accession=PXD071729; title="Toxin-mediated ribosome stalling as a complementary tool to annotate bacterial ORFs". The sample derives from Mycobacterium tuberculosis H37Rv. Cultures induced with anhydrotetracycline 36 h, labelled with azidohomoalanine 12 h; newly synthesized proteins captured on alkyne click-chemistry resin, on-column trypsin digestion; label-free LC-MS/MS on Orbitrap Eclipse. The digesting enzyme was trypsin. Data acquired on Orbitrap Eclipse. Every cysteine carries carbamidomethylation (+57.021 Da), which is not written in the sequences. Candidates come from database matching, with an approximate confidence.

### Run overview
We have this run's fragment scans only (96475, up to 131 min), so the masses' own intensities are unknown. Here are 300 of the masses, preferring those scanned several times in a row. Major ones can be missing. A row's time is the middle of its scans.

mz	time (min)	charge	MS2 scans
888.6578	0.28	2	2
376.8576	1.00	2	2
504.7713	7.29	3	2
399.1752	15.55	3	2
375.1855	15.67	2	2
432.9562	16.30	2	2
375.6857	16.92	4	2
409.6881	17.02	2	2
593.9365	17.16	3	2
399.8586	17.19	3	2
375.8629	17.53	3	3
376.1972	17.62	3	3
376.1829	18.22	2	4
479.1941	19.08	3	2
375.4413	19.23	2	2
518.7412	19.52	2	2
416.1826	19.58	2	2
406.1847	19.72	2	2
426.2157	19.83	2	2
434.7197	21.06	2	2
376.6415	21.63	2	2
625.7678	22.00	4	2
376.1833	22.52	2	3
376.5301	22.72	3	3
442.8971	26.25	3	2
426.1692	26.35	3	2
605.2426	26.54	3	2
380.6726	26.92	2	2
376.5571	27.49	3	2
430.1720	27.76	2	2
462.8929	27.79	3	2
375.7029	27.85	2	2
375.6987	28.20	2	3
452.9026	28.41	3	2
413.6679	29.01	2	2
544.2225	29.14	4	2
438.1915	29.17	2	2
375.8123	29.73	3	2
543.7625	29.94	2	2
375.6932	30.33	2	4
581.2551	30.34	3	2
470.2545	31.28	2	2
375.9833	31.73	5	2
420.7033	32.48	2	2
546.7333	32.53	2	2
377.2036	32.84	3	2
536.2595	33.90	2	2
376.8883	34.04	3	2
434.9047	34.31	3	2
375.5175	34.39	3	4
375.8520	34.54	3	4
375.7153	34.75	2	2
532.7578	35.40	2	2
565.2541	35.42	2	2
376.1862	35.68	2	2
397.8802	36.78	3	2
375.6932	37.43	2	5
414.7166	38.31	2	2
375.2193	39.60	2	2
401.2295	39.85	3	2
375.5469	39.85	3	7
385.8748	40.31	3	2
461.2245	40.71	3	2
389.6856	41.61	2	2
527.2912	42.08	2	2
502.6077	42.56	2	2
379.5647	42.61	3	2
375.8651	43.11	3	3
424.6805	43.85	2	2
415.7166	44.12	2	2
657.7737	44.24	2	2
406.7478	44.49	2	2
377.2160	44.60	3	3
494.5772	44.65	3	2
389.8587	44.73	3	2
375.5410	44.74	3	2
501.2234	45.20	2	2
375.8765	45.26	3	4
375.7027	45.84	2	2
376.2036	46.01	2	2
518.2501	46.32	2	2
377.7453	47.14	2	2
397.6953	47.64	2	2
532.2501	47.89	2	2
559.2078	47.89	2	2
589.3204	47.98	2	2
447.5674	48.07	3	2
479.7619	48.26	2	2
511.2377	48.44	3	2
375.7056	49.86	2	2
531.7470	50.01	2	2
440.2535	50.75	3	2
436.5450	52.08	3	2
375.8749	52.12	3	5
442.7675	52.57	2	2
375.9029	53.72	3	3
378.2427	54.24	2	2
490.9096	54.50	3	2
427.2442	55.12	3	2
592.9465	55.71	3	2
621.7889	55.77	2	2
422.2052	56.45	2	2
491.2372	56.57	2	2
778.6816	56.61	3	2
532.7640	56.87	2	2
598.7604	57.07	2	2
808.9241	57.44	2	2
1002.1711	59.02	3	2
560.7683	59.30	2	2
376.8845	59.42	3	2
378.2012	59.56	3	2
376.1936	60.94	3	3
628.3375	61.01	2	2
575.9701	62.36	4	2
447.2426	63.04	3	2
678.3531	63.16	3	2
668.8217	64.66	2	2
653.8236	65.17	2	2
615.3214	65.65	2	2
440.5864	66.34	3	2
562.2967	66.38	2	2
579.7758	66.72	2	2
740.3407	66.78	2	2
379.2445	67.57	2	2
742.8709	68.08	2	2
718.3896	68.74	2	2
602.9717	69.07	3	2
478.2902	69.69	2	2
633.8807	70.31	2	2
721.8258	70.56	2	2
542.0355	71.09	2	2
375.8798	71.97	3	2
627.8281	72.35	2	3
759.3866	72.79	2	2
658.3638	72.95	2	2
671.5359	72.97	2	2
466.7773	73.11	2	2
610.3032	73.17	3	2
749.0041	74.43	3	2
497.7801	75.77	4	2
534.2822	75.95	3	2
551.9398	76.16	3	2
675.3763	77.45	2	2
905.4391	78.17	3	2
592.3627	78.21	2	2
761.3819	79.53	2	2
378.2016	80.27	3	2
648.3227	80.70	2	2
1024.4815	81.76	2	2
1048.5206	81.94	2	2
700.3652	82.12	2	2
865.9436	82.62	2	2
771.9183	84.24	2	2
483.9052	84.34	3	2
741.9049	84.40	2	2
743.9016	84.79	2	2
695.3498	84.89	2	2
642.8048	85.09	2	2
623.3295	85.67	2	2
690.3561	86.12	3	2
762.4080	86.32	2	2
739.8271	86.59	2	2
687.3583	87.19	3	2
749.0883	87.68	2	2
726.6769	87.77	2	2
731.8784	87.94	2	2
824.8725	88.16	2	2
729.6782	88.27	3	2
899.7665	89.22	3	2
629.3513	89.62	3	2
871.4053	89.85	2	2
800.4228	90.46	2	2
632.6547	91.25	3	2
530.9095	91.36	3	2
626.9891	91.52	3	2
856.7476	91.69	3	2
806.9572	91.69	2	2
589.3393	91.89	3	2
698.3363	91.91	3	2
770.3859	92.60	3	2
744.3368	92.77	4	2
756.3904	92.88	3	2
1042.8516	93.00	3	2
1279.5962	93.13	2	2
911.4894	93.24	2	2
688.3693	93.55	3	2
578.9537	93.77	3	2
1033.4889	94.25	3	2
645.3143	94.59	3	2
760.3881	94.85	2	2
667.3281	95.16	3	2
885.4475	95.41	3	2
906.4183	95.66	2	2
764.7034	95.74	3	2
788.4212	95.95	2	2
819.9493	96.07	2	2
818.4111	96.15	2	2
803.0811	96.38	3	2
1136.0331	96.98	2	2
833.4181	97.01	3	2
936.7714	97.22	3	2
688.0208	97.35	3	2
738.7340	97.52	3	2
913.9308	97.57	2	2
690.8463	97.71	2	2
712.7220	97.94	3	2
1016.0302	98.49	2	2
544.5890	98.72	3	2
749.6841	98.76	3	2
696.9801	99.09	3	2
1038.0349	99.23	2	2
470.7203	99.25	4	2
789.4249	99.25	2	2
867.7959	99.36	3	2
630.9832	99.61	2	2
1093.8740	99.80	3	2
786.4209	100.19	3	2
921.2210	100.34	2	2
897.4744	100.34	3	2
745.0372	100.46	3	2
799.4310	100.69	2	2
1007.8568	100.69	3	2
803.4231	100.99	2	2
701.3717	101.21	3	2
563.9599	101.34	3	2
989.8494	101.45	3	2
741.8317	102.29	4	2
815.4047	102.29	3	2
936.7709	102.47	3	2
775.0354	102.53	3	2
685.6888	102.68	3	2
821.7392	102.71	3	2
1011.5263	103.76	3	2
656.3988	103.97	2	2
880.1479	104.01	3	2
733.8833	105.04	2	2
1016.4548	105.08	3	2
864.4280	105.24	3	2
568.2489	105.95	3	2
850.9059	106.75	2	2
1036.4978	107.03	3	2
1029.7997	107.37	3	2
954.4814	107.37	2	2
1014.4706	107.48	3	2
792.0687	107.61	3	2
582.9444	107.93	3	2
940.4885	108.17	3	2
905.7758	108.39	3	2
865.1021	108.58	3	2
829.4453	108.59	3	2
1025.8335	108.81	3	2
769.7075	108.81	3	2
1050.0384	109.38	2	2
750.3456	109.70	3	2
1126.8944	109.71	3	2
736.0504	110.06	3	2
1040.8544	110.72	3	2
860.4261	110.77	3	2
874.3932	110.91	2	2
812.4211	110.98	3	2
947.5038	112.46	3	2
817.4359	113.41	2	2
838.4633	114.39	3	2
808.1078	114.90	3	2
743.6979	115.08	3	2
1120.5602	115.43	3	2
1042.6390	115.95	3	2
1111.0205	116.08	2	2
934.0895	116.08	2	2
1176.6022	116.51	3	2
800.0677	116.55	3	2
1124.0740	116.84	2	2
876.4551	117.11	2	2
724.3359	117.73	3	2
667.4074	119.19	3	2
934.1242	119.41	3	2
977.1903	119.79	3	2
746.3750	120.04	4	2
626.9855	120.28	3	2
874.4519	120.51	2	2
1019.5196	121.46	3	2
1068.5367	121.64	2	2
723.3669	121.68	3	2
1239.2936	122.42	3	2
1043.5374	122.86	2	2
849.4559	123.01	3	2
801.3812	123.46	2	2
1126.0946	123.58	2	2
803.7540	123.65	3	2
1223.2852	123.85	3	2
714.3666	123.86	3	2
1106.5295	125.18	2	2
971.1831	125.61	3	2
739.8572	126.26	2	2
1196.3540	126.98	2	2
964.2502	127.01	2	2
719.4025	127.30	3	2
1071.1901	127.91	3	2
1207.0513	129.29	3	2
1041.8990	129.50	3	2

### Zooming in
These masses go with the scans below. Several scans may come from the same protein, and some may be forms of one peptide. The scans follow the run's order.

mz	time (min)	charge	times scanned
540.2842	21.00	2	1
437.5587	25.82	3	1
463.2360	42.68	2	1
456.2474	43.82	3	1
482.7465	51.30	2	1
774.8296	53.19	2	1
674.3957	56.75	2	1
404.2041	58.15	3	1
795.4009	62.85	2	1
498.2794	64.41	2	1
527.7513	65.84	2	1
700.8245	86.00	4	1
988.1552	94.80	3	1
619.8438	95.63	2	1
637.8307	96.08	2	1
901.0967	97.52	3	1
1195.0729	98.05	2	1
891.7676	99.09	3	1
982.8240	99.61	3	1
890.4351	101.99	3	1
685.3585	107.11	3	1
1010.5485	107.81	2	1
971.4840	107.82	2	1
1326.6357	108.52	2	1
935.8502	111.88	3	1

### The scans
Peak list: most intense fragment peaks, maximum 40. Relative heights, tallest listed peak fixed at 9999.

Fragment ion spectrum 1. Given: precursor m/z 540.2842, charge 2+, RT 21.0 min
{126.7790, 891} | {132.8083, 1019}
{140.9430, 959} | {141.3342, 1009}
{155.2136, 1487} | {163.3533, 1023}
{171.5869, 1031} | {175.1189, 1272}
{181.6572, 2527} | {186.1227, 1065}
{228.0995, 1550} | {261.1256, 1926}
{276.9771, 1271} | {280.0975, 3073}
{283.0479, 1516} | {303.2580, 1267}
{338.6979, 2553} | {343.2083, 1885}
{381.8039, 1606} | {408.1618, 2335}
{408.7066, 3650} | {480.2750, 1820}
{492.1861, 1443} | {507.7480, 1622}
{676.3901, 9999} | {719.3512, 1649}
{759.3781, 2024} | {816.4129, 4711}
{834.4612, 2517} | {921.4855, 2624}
Peptide matches:
1. ASSSAPVHPAR (0.99)
From: Protein translocase subunit SecD (secD, P9WGP1)
Annotation: 175.1189 y_1, 343.2083 y_3, 480.2750 y_4, 676.3901 y_6, 338.6979 y_6++, 834.4612 y_8, 921.4855 y_9, 228.0995 b_3-H2O, 719.3512 b_8-H2O, 408.7066 b_9-H2O++

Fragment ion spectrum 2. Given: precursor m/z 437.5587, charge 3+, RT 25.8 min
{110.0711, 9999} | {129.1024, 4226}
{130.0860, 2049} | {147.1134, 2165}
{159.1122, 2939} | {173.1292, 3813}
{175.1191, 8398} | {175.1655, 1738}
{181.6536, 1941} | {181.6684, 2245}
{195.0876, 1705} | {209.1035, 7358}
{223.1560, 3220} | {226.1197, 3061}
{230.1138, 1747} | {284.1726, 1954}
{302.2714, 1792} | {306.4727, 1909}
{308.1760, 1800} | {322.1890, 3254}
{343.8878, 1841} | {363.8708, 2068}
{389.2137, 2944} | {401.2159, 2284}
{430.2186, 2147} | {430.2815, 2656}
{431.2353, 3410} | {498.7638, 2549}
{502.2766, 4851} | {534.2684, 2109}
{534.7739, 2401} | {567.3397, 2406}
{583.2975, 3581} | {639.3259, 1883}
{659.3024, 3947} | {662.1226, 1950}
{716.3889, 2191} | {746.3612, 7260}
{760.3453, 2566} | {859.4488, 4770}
Peptide matches:
1. GSVAHIYGHGNAK (0.99)
From: Uncharacterized protein Rv0493c (Rv0493c, P9WKU7)
Annotation: 147.1134 y_1, 389.2137 y_4, 583.2975 y_6, 746.3612 y_7, 859.4488 y_8, 430.2186 y_8++, 498.7638 y_9++, 534.2684 y_10++, 129.1024 y_1-H2O, 130.0860 y_1-NH3, 226.1197 b_3-H2O, 322.1890 int. AHI, 110.0711 immonium H, 534.7739 y_10++ 13C

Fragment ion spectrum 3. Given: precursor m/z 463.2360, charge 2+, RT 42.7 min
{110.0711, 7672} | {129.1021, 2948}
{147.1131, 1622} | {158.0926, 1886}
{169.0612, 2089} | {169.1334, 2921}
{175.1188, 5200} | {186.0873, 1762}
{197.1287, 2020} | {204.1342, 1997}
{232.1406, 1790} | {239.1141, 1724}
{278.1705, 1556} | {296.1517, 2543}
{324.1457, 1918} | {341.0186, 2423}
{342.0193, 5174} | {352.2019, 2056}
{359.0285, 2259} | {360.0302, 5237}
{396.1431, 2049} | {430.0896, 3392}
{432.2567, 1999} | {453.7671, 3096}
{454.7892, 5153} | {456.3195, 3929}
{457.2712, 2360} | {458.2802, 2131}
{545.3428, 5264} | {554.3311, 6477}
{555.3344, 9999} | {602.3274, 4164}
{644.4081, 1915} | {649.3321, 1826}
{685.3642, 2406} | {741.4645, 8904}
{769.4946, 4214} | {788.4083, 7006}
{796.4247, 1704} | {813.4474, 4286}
Peptide matches:
1. HWQLEGR (0.95)
From: Uncharacterized protein Rv0493c (Rv0493c, P9WKU7)
Annotation: 175.1188 y_1, 232.1406 y_2, 602.3274 y_5, 788.4083 y_6, 324.1457 b_2, 158.0926 y_1-NH3, 296.1517 a_2, 110.0711 immonium H
Another precursor seems to contribute: GQPVLVGTR (2+), giving 186.0873 b_2, 432.2567 y_4, 545.3428 y_5, 644.4081 y_6, 741.4645 y_7

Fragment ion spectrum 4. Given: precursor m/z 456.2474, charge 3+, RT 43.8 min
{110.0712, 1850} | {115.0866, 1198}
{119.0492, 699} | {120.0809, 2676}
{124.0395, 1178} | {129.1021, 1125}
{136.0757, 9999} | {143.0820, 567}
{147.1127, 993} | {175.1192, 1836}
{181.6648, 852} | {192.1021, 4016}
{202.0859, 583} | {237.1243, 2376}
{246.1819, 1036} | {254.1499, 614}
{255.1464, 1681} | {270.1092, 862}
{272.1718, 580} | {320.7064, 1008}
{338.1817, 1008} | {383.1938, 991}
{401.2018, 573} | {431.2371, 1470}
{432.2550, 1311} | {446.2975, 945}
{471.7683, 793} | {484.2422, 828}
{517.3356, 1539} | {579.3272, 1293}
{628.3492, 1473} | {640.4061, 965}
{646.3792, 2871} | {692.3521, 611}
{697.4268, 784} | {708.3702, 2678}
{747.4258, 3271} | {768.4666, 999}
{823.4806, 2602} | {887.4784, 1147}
Peptide matches:
1. AATVHPM[Oxidation]LVAANR (0.90)
From: PPE family protein PPE53 (PPE53, Q6MX04)
Annotation: 175.1192 y_1, 431.2371 y_4, 887.4784 y_8, 143.0820 b_2, 823.4806 y_8-CH4SO, 115.0866 a_2, 110.0712 immonium H
Another precursor seems to contribute: YTEASLVK (2+), giving 147.1127 y_1, 246.1819 y_2, 446.2975 y_4, 517.3356 y_5, 646.3792 y_6, 747.4258 y_7

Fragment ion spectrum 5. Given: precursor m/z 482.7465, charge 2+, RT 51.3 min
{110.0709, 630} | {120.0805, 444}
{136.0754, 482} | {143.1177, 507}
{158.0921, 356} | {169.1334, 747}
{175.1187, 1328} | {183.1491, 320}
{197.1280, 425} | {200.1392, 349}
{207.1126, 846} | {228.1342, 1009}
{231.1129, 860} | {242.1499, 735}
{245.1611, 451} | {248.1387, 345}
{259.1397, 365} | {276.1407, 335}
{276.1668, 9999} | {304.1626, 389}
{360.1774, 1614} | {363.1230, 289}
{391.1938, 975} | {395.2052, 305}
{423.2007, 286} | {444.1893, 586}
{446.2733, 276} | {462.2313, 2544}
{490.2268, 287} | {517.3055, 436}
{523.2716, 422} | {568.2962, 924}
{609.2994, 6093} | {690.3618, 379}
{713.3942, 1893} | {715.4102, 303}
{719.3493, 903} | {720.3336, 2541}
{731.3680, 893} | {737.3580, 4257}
Peptide matches:
1. GGIQFADTR (0.99)
From: Proteasome subunit alpha (prcA, P9WHU1)
Annotation: 175.1187 y_1, 276.1668 y_2, 391.1938 y_3, 462.2313 y_4, 609.2994 y_5, 737.3580 y_6, 228.1342 b_3, 158.0921 y_1-NH3, 259.1397 y_2-NH3, 719.3493 y_6-H2O, 720.3336 y_6-NH3, 360.1774 y_6-H2O++, 200.1392 a_3, 242.1499 int. IQ, 120.0805 immonium F

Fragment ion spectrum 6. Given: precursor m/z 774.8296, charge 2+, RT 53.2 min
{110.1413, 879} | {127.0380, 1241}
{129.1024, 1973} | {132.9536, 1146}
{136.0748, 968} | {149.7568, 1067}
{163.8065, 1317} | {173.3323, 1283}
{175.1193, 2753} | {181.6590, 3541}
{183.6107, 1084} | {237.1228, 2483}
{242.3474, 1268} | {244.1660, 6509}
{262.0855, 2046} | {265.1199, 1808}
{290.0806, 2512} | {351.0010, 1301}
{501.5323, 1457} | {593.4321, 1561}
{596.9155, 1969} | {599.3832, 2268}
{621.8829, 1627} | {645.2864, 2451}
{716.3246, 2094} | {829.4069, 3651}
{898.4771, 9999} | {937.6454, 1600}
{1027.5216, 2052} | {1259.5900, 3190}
Peptide matches:
1. CESDDILAGNDDPK (0.90)
From: Protein translocase subunit SecD (secD, P9WGP1)
Annotation: 244.1660 y_2, 645.2864 y_6, 716.3246 y_7, 829.4069 y_8, 1259.5900 y_12, 290.0806 b_2, 129.1024 y_1-H2O, 262.0855 a_2

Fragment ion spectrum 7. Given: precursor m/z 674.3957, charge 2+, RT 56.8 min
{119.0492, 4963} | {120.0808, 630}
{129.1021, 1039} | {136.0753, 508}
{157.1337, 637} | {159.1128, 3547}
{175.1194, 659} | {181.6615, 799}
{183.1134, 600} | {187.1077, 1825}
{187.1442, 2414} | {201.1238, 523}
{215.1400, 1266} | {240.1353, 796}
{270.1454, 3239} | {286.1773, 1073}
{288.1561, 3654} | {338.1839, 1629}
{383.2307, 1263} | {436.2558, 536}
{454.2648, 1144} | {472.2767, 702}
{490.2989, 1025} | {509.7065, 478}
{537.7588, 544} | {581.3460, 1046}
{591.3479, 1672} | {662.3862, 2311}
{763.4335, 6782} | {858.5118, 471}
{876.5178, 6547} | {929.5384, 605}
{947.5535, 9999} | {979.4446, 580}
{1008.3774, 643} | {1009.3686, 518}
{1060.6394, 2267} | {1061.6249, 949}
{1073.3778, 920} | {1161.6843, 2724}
Peptide matches:
1. SVTIALTATTGGKK (0.99)
From: (3R)-hydroxyacyl-ACP dehydratase subunit HadB (hadB, I6WYY7)
Annotation: 490.2989 y_5, 591.3479 y_6, 662.3862 y_7, 763.4335 y_8, 876.5178 y_9, 947.5535 y_10, 1060.6394 y_11, 1161.6843 y_12, 581.3460 y_12++, 187.1077 b_2, 288.1561 b_3, 472.2767 b_5, 129.1021 y_1-H2O, 858.5118 y_9-H2O, 929.5384 y_10-H2O, 270.1454 b_3-H2O, 383.2307 b_4-H2O, 454.2648 b_5-H2O, 159.1128 a_2, 183.1134 int. VT-H2O, 187.1442 int. TI-CO, 201.1238 int. VT, 215.1400 int. TI, 286.1773 int. TIA

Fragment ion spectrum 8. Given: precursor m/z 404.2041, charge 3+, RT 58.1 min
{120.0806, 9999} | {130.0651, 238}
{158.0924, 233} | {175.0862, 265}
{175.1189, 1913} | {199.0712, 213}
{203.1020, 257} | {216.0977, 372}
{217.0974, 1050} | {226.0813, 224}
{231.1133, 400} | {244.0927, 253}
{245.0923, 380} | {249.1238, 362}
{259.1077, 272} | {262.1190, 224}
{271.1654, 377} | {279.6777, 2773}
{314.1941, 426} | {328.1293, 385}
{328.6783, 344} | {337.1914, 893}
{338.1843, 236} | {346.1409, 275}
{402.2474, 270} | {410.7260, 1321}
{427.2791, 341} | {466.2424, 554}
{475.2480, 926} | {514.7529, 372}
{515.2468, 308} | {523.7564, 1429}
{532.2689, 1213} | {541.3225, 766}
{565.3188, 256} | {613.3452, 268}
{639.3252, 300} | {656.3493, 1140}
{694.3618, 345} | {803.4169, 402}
Peptide matches:
1. FNEFDNLRR (0.99)
From: Proteasome subunit alpha (prcA, P9WHU1)
Annotation: 175.1189 y_1, 279.6777 y_4++, 337.1914 y_5++, 410.7260 y_6++, 475.2480 y_7++, 532.2689 y_8++, 262.1190 b_2, 158.0924 y_1-NH3, 314.1941 y_2-NH3, 427.2791 y_3-NH3, 541.3225 y_4-NH3, 271.1654 y_4-NH3++, 656.3493 y_5-NH3, 328.6783 y_5-NH3++, 803.4169 y_6-NH3, 466.2424 y_7-H2O++, 523.7564 y_8-NH3++, 245.0923 b_2-NH3, 216.0977 int. NE-CO, 226.0813 int. NE-H2O, 244.0927 int. NE, 120.0806 immonium F

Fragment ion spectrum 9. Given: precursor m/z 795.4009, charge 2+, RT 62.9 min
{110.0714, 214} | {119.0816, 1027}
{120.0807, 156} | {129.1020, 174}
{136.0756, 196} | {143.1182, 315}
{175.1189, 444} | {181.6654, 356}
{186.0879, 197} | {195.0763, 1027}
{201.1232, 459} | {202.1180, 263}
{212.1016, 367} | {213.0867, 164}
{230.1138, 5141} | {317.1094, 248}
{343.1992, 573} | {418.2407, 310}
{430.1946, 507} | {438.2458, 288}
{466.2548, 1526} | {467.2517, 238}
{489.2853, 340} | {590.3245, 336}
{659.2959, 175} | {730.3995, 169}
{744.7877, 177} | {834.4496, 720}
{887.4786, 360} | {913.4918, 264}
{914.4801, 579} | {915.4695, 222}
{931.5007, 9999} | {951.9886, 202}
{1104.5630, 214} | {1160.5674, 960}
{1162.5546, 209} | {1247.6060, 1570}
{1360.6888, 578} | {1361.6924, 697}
Peptide matches:
1. TQISGGDPPFTAATAR (0.99)
From: Protein translocase subunit SecD (secD, P9WGP1)
Annotation: 175.1189 y_1, 418.2407 y_4, 489.2853 y_5, 590.3245 y_6, 834.4496 y_8, 931.5007 y_9, 466.2548 y_9++, 1160.5674 y_12, 1247.6060 y_13, 1360.6888 y_14, 230.1138 b_2, 343.1992 b_3, 659.2959 b_7, 913.4918 y_9-H2O, 914.4801 y_9-NH3, 212.1016 b_2-H2O, 213.0867 b_2-NH3, 202.1180 a_2, 201.1232 int. IS, 317.1094 int. SGGD, 120.0807 immonium F, 1361.6924 y_14 13C

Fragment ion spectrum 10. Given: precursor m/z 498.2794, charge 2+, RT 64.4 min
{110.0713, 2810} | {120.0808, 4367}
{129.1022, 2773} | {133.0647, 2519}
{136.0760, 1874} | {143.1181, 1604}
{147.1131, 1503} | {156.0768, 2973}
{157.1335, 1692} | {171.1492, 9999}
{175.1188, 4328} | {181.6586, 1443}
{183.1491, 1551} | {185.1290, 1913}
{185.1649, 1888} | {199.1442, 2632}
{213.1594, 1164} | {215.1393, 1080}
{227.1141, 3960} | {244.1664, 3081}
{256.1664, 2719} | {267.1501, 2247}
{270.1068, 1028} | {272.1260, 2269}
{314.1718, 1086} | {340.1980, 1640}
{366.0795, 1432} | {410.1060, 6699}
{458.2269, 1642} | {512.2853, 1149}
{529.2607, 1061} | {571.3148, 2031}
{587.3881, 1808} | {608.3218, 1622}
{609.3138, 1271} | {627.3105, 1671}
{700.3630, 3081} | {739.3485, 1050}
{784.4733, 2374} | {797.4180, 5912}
Peptide matches:
1. VVGLDTAIAH (0.99)
From: (3R)-hydroxyacyl-ACP dehydratase subunit HadB (hadB, I6WYY7)
Annotation: 156.0768 y_1, 227.1141 y_2, 340.1980 y_3, 512.2853 y_5, 627.3105 y_6, 797.4180 y_8, 199.1442 b_2, 256.1664 b_3, 171.1492 a_2, 110.0713 immonium H

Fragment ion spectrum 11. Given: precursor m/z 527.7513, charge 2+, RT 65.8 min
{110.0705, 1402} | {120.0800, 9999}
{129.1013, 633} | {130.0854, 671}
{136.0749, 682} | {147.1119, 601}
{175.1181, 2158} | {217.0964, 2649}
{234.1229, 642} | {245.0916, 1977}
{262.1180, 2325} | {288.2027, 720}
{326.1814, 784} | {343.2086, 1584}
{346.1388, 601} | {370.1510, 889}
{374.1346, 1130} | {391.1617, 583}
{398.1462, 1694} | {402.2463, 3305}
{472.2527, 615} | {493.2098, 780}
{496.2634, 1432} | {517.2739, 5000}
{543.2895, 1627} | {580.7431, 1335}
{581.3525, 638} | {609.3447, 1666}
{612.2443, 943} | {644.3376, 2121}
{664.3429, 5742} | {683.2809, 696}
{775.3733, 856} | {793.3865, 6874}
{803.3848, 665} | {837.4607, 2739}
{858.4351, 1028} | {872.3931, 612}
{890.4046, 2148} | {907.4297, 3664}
Peptide matches:
1. FNEFDNLR (0.99)
From: Proteasome subunit alpha (prcA, P9WHU1)
Annotation: 175.1181 y_1, 288.2027 y_2, 402.2463 y_3, 517.2739 y_4, 664.3429 y_5, 793.3865 y_6, 907.4297 y_7, 262.1180 b_2, 391.1617 b_3, 775.3733 y_6-H2O, 890.4046 y_7-NH3, 245.0916 b_2-NH3, 374.1346 b_3-NH3, 234.1229 a_2, 120.0800 immonium F
Another precursor seems to contribute: RPQNLLDVTAEPAR (3+), giving 343.2086 y_3, 472.2527 y_4, 496.2634 b_4, 543.2895 y_5, 609.3447 b_5, 644.3376 y_6, 837.4607 b_7, 858.4351 y_8

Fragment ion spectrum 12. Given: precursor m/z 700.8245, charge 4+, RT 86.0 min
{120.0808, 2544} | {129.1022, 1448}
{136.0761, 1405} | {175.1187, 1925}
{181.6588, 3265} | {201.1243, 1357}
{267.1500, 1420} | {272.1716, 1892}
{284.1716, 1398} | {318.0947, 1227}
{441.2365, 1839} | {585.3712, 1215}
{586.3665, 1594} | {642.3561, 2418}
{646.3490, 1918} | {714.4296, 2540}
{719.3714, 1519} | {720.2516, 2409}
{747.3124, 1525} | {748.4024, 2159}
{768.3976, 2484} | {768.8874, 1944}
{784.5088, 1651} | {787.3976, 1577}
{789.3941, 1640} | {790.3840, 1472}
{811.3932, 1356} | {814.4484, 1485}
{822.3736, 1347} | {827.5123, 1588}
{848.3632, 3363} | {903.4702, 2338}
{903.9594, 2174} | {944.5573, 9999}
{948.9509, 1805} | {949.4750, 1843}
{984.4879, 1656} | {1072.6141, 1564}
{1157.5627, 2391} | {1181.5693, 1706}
Peptide matches:
1. CESDDILAGNDDPKLPLVTCSTDHK (0.90)
From: Protein translocase subunit SecD (secD, P9WGP1)
Annotation: 284.1716 y_2, 747.3124 y_6, 848.3632 y_7, 1157.5627 y_10, 748.4024 y_13++, 948.9509 y_17++, 984.4879 y_18++, 720.2516 b_6, 822.3736 b_15++, 129.1022 y_1-H2O, 267.1500 y_2-NH3, 318.0947 int. SDD

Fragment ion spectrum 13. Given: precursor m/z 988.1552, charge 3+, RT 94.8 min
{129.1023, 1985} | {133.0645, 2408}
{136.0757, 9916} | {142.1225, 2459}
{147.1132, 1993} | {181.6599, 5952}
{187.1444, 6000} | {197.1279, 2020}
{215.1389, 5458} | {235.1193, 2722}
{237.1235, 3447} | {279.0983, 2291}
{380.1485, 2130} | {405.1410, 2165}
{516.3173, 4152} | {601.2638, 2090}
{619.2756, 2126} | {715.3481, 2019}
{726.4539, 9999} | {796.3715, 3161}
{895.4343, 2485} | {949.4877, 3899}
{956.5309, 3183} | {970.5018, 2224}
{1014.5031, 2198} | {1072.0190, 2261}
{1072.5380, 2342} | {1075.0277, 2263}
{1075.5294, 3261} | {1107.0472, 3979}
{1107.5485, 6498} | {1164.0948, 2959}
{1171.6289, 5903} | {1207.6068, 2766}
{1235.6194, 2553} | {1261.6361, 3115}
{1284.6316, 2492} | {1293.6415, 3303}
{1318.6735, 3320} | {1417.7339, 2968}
Peptide matches:
1. ITYDGSIADEPHFVVM[Oxidation]GGTTEPIANALK (0.90)
From: Proteasome subunit alpha (prcA, P9WHU1)
Annotation: 147.1132 y_1, 516.3173 y_5, 726.4539 y_7, 956.5309 y_9, 1171.6289 y_12, 1318.6735 y_13, 1417.7339 y_14, 949.4877 y_18++, 1107.0472 y_21++, 1235.6194 y_24++, 215.1389 b_2, 129.1023 y_1-H2O, 1284.6316 y_25-NH3++, 197.1279 b_2-H2O, 619.2756 b_6-H2O, 187.1444 a_2, 235.1193 int. PH, 279.0983 int. YD, 136.0757 immonium Y, 1107.5485 y_21++ 13C

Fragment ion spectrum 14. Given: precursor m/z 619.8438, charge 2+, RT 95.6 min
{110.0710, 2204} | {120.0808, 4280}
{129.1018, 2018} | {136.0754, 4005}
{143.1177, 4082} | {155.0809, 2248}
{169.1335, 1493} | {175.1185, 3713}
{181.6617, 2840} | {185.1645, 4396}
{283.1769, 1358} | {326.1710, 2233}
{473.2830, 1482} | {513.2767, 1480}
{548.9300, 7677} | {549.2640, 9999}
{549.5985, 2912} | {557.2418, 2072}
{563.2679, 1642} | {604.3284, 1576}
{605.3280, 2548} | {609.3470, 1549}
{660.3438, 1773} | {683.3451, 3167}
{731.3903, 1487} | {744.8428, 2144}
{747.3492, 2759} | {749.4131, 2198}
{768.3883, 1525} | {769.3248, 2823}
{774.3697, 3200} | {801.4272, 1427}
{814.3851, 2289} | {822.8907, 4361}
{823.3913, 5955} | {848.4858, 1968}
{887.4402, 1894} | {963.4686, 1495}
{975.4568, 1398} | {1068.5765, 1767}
Peptide matches:
1. GIGYVVDLQFK (0.90)
From: Protein translocase subunit SecD (secD, P9WGP1)
Annotation: 749.4131 y_6, 848.4858 y_7, 1068.5765 y_9, 129.1018 y_1-H2O, 143.1177 a_2, 120.0808 immonium F, 136.0754 immonium Y

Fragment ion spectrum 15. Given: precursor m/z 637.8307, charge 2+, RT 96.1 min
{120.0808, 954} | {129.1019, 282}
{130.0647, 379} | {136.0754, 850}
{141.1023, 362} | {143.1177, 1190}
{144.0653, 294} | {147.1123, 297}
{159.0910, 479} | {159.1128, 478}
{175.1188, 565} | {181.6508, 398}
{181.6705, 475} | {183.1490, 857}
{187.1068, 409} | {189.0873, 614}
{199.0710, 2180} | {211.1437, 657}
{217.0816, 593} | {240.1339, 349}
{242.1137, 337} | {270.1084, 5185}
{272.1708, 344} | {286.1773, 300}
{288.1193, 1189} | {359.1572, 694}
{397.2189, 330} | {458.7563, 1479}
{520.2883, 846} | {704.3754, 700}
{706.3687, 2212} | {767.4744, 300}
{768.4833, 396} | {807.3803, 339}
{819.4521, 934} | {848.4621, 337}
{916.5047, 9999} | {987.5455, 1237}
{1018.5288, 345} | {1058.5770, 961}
Peptide matches:
1. DTAAPLWTFPR (0.99)
From: Uncharacterized protein Rv0493c (Rv0493c, P9WKU7)
Annotation: 175.1188 y_1, 272.1708 y_2, 520.2883 y_4, 706.3687 y_5, 819.4521 y_6, 916.5047 y_7, 458.7563 y_7++, 987.5455 y_8, 1058.5770 y_9, 217.0816 b_2, 288.1193 b_3, 359.1572 b_4, 199.0710 b_2-H2O, 270.1084 b_3-H2O, 189.0873 a_2, 183.1490 int. PL-CO, 211.1437 int. PL, 240.1339 int. AAP, 120.0808 immonium F, 159.0910 immonium W

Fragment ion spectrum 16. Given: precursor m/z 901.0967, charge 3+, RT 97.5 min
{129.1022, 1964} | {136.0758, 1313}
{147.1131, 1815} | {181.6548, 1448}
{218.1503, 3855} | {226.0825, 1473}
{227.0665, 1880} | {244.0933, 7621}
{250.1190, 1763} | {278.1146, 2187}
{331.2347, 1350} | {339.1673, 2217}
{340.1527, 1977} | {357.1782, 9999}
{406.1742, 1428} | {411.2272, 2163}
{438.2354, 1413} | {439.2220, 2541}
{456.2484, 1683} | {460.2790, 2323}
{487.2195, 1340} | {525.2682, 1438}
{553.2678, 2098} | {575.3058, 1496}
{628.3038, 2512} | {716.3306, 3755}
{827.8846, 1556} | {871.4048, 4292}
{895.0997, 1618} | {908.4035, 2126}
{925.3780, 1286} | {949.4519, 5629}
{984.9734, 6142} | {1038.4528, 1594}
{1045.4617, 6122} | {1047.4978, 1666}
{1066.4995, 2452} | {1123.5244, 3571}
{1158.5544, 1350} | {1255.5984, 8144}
Peptide matches:
1. QDLVNYAGVSGDLNPIHW[Dioxidation]DDEIAK (0.90)
From: (3R)-hydroxyacyl-ACP dehydratase subunit HadB (hadB, I6WYY7)
Annotation: 147.1131 y_1, 218.1503 y_2, 331.2347 y_3, 460.2790 y_4, 575.3058 y_5, 908.4035 y_7, 1045.4617 y_8, 1158.5544 y_9, 1255.5984 y_10, 628.3038 y_10++, 827.8846 y_14++, 871.4048 y_15++, 949.4519 y_17++, 984.9734 y_18++, 1066.4995 y_19++, 1123.5244 y_20++, 244.0933 b_2, 357.1782 b_3, 456.2484 b_4, 129.1022 y_1-H2O, 226.0825 b_2-H2O, 227.0665 b_2-NH3, 339.1673 b_3-H2O, 340.1527 b_3-NH3, 438.2354 b_4-H2O, 439.2220 b_4-NH3, 553.2678 b_5-NH3, 716.3306 b_6-NH3, 895.0997 precursor-H2O+++, 250.1190 int. NY-CO, 278.1146 int. NY, 406.1742 int. NYAG, 136.0758 immonium Y

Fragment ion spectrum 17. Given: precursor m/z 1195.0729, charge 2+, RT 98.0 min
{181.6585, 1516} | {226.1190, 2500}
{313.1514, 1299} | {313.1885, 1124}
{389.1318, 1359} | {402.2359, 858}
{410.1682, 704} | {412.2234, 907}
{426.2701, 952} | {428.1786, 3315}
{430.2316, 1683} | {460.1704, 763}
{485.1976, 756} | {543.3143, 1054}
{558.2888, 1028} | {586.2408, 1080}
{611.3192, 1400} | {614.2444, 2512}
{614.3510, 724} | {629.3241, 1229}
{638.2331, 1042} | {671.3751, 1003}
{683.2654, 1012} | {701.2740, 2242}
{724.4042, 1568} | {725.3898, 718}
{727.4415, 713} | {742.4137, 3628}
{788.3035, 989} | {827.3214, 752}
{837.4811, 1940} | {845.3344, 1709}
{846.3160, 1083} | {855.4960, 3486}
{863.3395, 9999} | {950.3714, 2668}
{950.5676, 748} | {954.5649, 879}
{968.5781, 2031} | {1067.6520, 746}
Peptide matches:
1. ITGSALQALLVDQESPQSDGESSG (0.90)
From: Proteasome subunit alpha (prcA, P9WHU1)
Annotation: 638.2331 y_7, 863.3395 y_9, 950.3714 y_10, 430.2316 b_5, 543.3143 b_6, 671.3751 b_7, 742.4137 b_8, 855.4960 b_9, 968.5781 b_10, 1067.6520 b_11, 845.3344 y_9-H2O, 846.3160 y_9-NH3, 412.2234 b_5-H2O, 724.4042 b_8-H2O, 725.3898 b_8-NH3, 837.4811 b_9-H2O, 950.5676 b_10-H2O, 402.2359 a_5, 226.1190 int. PQ, 313.1514 int. SPQ, 313.1885 int. ALQ, 389.1318 int. SDGE, 426.2701 int. LQAL, 428.1786 int. PQSD, 460.1704 int. DQES, 485.1976 int. PQSDG, 614.2444 int. PQSDGE

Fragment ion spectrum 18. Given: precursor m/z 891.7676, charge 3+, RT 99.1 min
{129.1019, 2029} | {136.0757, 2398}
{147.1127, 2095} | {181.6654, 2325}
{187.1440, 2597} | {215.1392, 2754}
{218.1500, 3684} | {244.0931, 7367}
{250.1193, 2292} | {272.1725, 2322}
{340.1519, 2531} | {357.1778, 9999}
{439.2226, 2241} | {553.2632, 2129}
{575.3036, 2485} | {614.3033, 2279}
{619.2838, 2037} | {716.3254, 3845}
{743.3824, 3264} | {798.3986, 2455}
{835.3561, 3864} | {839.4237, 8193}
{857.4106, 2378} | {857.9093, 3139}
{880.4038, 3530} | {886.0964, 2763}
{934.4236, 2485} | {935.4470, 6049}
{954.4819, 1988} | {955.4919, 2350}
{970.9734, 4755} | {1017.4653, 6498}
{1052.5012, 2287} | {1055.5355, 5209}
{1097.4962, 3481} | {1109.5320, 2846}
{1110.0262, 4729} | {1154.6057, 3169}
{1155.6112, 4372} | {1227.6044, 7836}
Relative to scan 16, this peptide measures about 27.99 Da lighter. The peaks in common include that scan's b_2, b_3, y_1, y_2 and y_5. Shifted by that mass, divided by the ion's charge: scan 16's y_7 to 880.4038, y_8 to 1017.4653, y_10 to 1227.6044, y_10++ to 614.3033, y_15++ to 857.4106.
Peptide matches:
1. QDLVNYAGVSGDLNPIHW[Trp->Kynurenin]DDEIAK (0.85)
2. anything else (0.15)
From: (3R)-hydroxyacyl-ACP dehydratase subunit HadB (hadB, I6WYY7)
Annotation: 147.1127 y_1, 218.1500 y_2, 575.3036 y_5, 880.4038 y_7, 1017.4653 y_8, 1227.6044 y_10, 614.3033 y_10++, 857.4106 y_15++, 935.4470 y_17++, 970.9734 y_18++, 1052.5012 y_19++, 1109.5320 y_20++, 244.0931 b_2, 357.1778 b_3, 129.1019 y_1-H2O, 340.1519 b_3-NH3, 439.2226 b_4-NH3, 553.2632 b_5-NH3, 716.3254 b_6-NH3, 886.0964 precursor-NH3+++, 136.0757 immonium Y, 857.9093 y_15++ 13C, 1110.0262 y_20++ 13C

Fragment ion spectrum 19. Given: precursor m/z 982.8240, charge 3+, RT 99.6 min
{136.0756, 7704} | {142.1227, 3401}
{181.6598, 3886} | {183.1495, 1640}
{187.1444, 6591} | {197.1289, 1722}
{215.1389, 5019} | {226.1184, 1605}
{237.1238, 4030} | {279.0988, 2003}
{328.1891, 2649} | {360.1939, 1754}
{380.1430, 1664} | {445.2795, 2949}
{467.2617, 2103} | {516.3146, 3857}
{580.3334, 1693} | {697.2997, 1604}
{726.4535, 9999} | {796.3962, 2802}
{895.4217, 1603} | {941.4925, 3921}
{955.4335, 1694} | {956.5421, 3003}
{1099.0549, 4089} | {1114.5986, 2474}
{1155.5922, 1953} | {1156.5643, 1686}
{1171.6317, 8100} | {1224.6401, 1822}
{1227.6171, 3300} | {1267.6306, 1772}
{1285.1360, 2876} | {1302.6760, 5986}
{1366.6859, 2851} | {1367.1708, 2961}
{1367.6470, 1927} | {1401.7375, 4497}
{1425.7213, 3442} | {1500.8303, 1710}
Against scan 13, the neutral mass is about 15.99 Da lighter. Recurring here: scan 13's b_2, y_5, y_7, y_9 and y_12. Moved by the same mass, divided by the ion's charge: scan 13's y_13 to 1302.6760, y_14 to 1401.7375, y_18++ to 941.4925, y_21++ to 1099.0549, y_24++ to 1227.6171.
Peptide matches:
1. ITYDGSIADEPHFVVMGGTTEPIANALK (0.99)
From: Proteasome subunit alpha (prcA, P9WHU1)
Annotation: 445.2795 y_4, 516.3146 y_5, 726.4535 y_7, 956.5421 y_9, 1114.5986 y_11, 1171.6317 y_12, 1302.6760 y_13, 1401.7375 y_14, 1500.8303 y_15, 941.4925 y_18++, 1099.0549 y_21++, 1155.5922 y_22++, 1227.6171 y_24++, 1285.1360 y_25++, 1366.6859 y_26++, 215.1389 b_2, 197.1289 b_2-H2O, 360.1939 b_3-H2O, 187.1444 a_2, 279.0988 int. YD, 380.1430 int. TYD, 467.2617 int. PIANA, 136.0756 immonium Y

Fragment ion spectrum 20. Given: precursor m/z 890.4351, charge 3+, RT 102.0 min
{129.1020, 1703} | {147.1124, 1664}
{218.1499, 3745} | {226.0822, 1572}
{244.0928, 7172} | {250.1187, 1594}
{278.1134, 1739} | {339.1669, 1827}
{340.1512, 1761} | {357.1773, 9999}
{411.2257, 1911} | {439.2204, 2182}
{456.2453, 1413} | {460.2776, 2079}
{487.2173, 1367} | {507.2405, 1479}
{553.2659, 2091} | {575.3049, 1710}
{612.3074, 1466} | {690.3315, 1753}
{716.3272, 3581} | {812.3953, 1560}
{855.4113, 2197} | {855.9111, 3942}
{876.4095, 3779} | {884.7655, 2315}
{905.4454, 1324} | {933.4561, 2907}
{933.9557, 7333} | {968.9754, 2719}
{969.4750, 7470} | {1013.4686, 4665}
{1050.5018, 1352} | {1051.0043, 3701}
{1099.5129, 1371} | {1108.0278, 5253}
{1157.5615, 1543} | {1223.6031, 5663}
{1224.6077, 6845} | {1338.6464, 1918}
Relative to scan 18, this peptide measures about 4.00 Da lighter. Shared peaks include scan 18's b_2, b_3, y_1, y_2 and y_5. Moved by the same mass, divided by the ion's charge: that scan's y_7 to 876.4095, y_8 to 1013.4686, y_10 to 1223.6031, y_10++ to 612.3074, y_15++ to 855.4113.
Peptide matches:
1. QDLVNYAGVSGDLNPIHWDDEIAK (0.99)
From: (3R)-hydroxyacyl-ACP dehydratase subunit HadB (hadB, I6WYY7)
Annotation: 147.1124 y_1, 218.1499 y_2, 460.2776 y_4, 575.3049 y_5, 690.3315 y_6, 876.4095 y_7, 1013.4686 y_8, 507.2405 y_8++, 1223.6031 y_10, 612.3074 y_10++, 855.4113 y_15++, 933.4561 y_17++, 968.9754 y_18++, 1050.5018 y_19++, 244.0928 b_2, 357.1773 b_3, 456.2453 b_4, 129.1020 y_1-H2O, 226.0822 b_2-H2O, 339.1669 b_3-H2O, 340.1512 b_3-NH3, 439.2204 b_4-NH3, 553.2659 b_5-NH3, 716.3272 b_6-NH3, 884.7655 precursor-NH3+++, 250.1187 int. NY-CO, 278.1134 int. NY, 855.9111 y_15++ 13C, 1224.6077 y_10 13C

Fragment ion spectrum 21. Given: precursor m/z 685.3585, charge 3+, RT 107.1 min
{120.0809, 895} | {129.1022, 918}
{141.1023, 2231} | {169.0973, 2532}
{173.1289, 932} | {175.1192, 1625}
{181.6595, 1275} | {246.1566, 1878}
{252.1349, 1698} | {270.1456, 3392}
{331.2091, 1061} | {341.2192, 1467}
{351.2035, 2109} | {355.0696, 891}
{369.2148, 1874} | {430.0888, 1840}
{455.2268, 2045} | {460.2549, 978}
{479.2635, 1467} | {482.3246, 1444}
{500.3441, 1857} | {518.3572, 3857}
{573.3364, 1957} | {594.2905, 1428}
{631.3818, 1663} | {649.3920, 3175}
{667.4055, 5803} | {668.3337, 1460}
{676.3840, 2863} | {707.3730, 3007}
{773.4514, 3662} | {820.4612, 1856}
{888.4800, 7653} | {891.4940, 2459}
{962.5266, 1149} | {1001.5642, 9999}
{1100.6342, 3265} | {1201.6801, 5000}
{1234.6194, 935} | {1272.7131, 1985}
Peptide matches:
1. KYAPISEMTAAAILDGFGAK (0.90)
From: Uncharacterized protein Rv2658c (Rv2658c, P9WL47)
Annotation: 479.2635 y_5, 594.2905 y_6, 707.3730 y_7, 820.4612 y_8, 891.4940 y_9, 962.5266 y_10, 460.2549 b_4, 573.3364 b_5, 1234.6194 b_12, 129.1022 y_1-H2O, 120.0809 immonium F

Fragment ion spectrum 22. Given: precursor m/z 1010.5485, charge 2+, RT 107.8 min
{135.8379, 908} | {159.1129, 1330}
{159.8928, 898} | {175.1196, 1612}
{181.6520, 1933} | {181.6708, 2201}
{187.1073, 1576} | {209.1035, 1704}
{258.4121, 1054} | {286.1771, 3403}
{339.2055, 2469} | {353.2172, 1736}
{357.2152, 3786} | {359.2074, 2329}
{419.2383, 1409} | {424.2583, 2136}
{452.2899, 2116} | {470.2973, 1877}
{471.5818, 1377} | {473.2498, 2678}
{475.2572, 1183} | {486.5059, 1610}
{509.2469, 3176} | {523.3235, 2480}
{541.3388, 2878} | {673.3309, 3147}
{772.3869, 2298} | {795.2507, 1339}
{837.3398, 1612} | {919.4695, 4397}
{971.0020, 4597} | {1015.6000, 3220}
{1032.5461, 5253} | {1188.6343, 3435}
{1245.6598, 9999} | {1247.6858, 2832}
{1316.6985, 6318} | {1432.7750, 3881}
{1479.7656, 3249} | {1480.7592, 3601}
Peptide matches:
1. SVVALAYAGGVLFVAENPSR (0.99)
From: Proteasome subunit alpha (prcA, P9WHU1)
Annotation: 175.1196 y_1, 359.2074 y_3, 473.2498 y_4, 673.3309 y_6, 772.3869 y_7, 919.4695 y_8, 1032.5461 y_9, 1188.6343 y_11, 1245.6598 y_12, 1316.6985 y_13, 1479.7656 y_14, 187.1073 b_2, 286.1771 b_3, 357.2152 b_4, 470.2973 b_5, 541.3388 b_6, 339.2055 b_4-H2O, 452.2899 b_5-H2O, 523.3235 b_6-H2O, 159.1129 a_2, 1480.7592 y_14 13C

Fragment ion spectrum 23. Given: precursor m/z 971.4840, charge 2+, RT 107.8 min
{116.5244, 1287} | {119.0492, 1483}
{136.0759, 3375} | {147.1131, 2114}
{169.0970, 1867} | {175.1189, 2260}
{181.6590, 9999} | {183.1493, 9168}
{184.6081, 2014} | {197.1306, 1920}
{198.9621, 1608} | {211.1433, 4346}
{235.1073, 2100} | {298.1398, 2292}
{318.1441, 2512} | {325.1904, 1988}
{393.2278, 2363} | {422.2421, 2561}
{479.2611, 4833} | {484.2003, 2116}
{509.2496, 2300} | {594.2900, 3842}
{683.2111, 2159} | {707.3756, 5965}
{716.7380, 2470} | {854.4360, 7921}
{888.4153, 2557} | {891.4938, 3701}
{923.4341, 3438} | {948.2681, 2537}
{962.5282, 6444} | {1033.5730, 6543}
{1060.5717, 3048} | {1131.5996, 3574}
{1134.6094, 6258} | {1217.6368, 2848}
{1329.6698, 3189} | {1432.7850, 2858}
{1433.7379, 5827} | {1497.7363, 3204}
Compared with scan 21, this peptide measures about 112.10 Da lighter. Shared peaks include that scan's y_5, y_6, y_7, y_9 and y_10.
Peptide matches:
1. YAPISEM[Oxidation]TAAAILDGFGAK (0.99)
From: Uncharacterized protein Rv2658c (Rv2658c, P9WL47)
Annotation: 147.1131 y_1, 422.2421 y_4, 479.2611 y_5, 594.2900 y_6, 707.3756 y_7, 891.4938 y_9, 962.5282 y_10, 1033.5730 y_11, 1134.6094 y_12, 1497.7363 y_15, 854.4360 y_17++, 235.1073 b_2, 1433.7379 y_15-CH4SO, 169.0970 int. AP, 183.1493 int. PI-CO, 211.1433 int. PI, 136.0759 immonium Y

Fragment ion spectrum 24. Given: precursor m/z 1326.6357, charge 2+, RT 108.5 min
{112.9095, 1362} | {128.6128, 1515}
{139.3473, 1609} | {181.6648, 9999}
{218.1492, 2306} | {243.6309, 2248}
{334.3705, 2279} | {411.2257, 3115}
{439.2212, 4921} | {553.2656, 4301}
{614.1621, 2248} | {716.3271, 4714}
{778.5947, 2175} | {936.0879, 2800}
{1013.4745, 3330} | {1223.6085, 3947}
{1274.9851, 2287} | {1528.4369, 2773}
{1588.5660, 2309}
Against scan 20, this peptide measures about 17.03 Da lighter. Recurring here: scan 20's y_2, y_8 and y_10. Moved by the same mass: that scan's b_4 to 439.2212.
Peptide matches:
1. [Gln->pyro-Glu]-QDLVNYAGVSGDLNPIHWDDEIAK (0.90)
From: (3R)-hydroxyacyl-ACP dehydratase subunit HadB (hadB, I6WYY7)
Annotation: 218.1492 y_2, 1013.4745 y_8, 1223.6085 y_10, 439.2212 b_4, 553.2656 b_5, 716.3271 b_6, 411.2257 a_4

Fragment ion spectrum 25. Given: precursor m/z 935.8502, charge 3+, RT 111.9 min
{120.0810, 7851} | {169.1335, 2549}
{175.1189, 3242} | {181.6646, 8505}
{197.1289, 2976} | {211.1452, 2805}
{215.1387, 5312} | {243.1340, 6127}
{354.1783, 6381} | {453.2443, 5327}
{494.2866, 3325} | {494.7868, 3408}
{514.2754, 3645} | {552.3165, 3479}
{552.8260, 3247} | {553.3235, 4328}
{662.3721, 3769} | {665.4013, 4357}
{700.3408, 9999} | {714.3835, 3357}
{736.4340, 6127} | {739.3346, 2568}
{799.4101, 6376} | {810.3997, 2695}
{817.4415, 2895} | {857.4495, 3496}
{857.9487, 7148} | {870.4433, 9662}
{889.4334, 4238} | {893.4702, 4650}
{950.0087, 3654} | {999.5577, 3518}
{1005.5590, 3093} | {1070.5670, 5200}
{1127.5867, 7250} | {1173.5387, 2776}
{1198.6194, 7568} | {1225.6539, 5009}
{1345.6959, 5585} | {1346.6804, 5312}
Peptide matches:
1. ELLPGAQVVIAPTAVFAGSLAVGETTHR selected as M+1 (0.90)
From: Uncharacterized protein Rv0493c (Rv0493c, P9WKU7)
Annotation: 175.1189 y_1, 514.2754 y_4, 700.3408 y_6, 799.4101 y_7, 870.4433 y_8, 1070.5670 y_10, 1127.5867 y_11, 1198.6194 y_12, 1345.6959 y_13, 857.4495 y_17++, 243.1340 b_2, 215.1387 a_2, 211.1452 int. LP, 354.1783 int. PGAQ, 453.2443 int. PGAQV, 552.3165 int. PGAQVV, 120.0810 immonium F, 553.3235 int. PGAQVV 13C, 857.9487 y_17++ 13C

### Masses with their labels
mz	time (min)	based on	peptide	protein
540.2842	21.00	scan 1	ASSSAPVHPAR	secD
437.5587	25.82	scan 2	GSVAHIYGHGNAK	Rv0493c
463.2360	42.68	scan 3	HWQLEGR	Rv0493c
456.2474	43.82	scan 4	AATVHPM[Oxidation]LVAANR	PPE53
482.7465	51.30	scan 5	GGIQFADTR	prcA
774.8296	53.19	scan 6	CESDDILAGNDDPK	secD
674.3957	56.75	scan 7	SVTIALTATTGGKK	hadB
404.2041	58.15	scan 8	FNEFDNLRR	prcA
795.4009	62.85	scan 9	TQISGGDPPFTAATAR	secD
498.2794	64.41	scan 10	VVGLDTAIAH	hadB
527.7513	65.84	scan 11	FNEFDNLR	prcA
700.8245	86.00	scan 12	CESDDILAGNDDPKLPLVTCSTDHK	secD
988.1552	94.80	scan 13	ITYDGSIADEPHFVVM[Oxidation]GGTTEPIANALK	prcA
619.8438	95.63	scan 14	GIGYVVDLQFK	secD
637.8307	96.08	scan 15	DTAAPLWTFPR	Rv0493c
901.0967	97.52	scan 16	QDLVNYAGVSGDLNPIHW[Dioxidation]DDEIAK	hadB
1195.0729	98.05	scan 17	ITGSALQALLVDQESPQSDGESSG	prcA
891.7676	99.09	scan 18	QDLVNYAGVSGDLNPIHW[Trp->Kynurenin]DDEIAK	hadB
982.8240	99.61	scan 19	ITYDGSIADEPHFVVMGGTTEPIANALK	prcA
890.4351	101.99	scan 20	QDLVNYAGVSGDLNPIHWDDEIAK	hadB
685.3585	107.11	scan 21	KYAPISEMTAAAILDGFGAK	Rv2658c
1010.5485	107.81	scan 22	SVVALAYAGGVLFVAENPSR	prcA
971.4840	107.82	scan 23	YAPISEM[Oxidation]TAAAILDGFGAK	Rv2658c
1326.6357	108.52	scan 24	[Gln->pyro-Glu]-QDLVNYAGVSGDLNPIHWDDEIAK	hadB
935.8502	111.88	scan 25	ELLPGAQVVIAPTAVFAGSLAVGETTHR selected as M+1	Rv0493c

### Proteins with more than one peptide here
- Scans 1, 6, 9, 12 and 14: 5 peptides of Protein translocase subunit SecD (secD, P9WGP1). These scans cover residues 2-12, 234-258, 284-294 and 336-351 of its 573 residues.
- Scans 2, 3, 15 and 25: 4 peptides of Uncharacterized protein Rv0493c (Rv0493c, P9WKU7). These scans cover residues 124-134, 140-167, 173-185 and 248-254 of its 329 residues.
- Scans 5, 8, 11, 13, 17, 19 and 22: 6 peptides of Proteasome subunit alpha (prcA, P9WHU1). These scans cover residues 29-48, 68-85, 141-168 and 225-248 of its 248 residues.
- Scans 7, 10, 16, 18, 20 and 24: 3 peptides of (3R)-hydroxyacyl-ACP dehydratase subunit HadB (hadB, I6WYY7). These scans cover residues 25-58 and 117-130 of its 142 residues.
- Scans 21 and 23: 2 peptides of Uncharacterized protein Rv2658c (Rv2658c, P9WL47). These scans cover residues 63-82 of its 120 residues.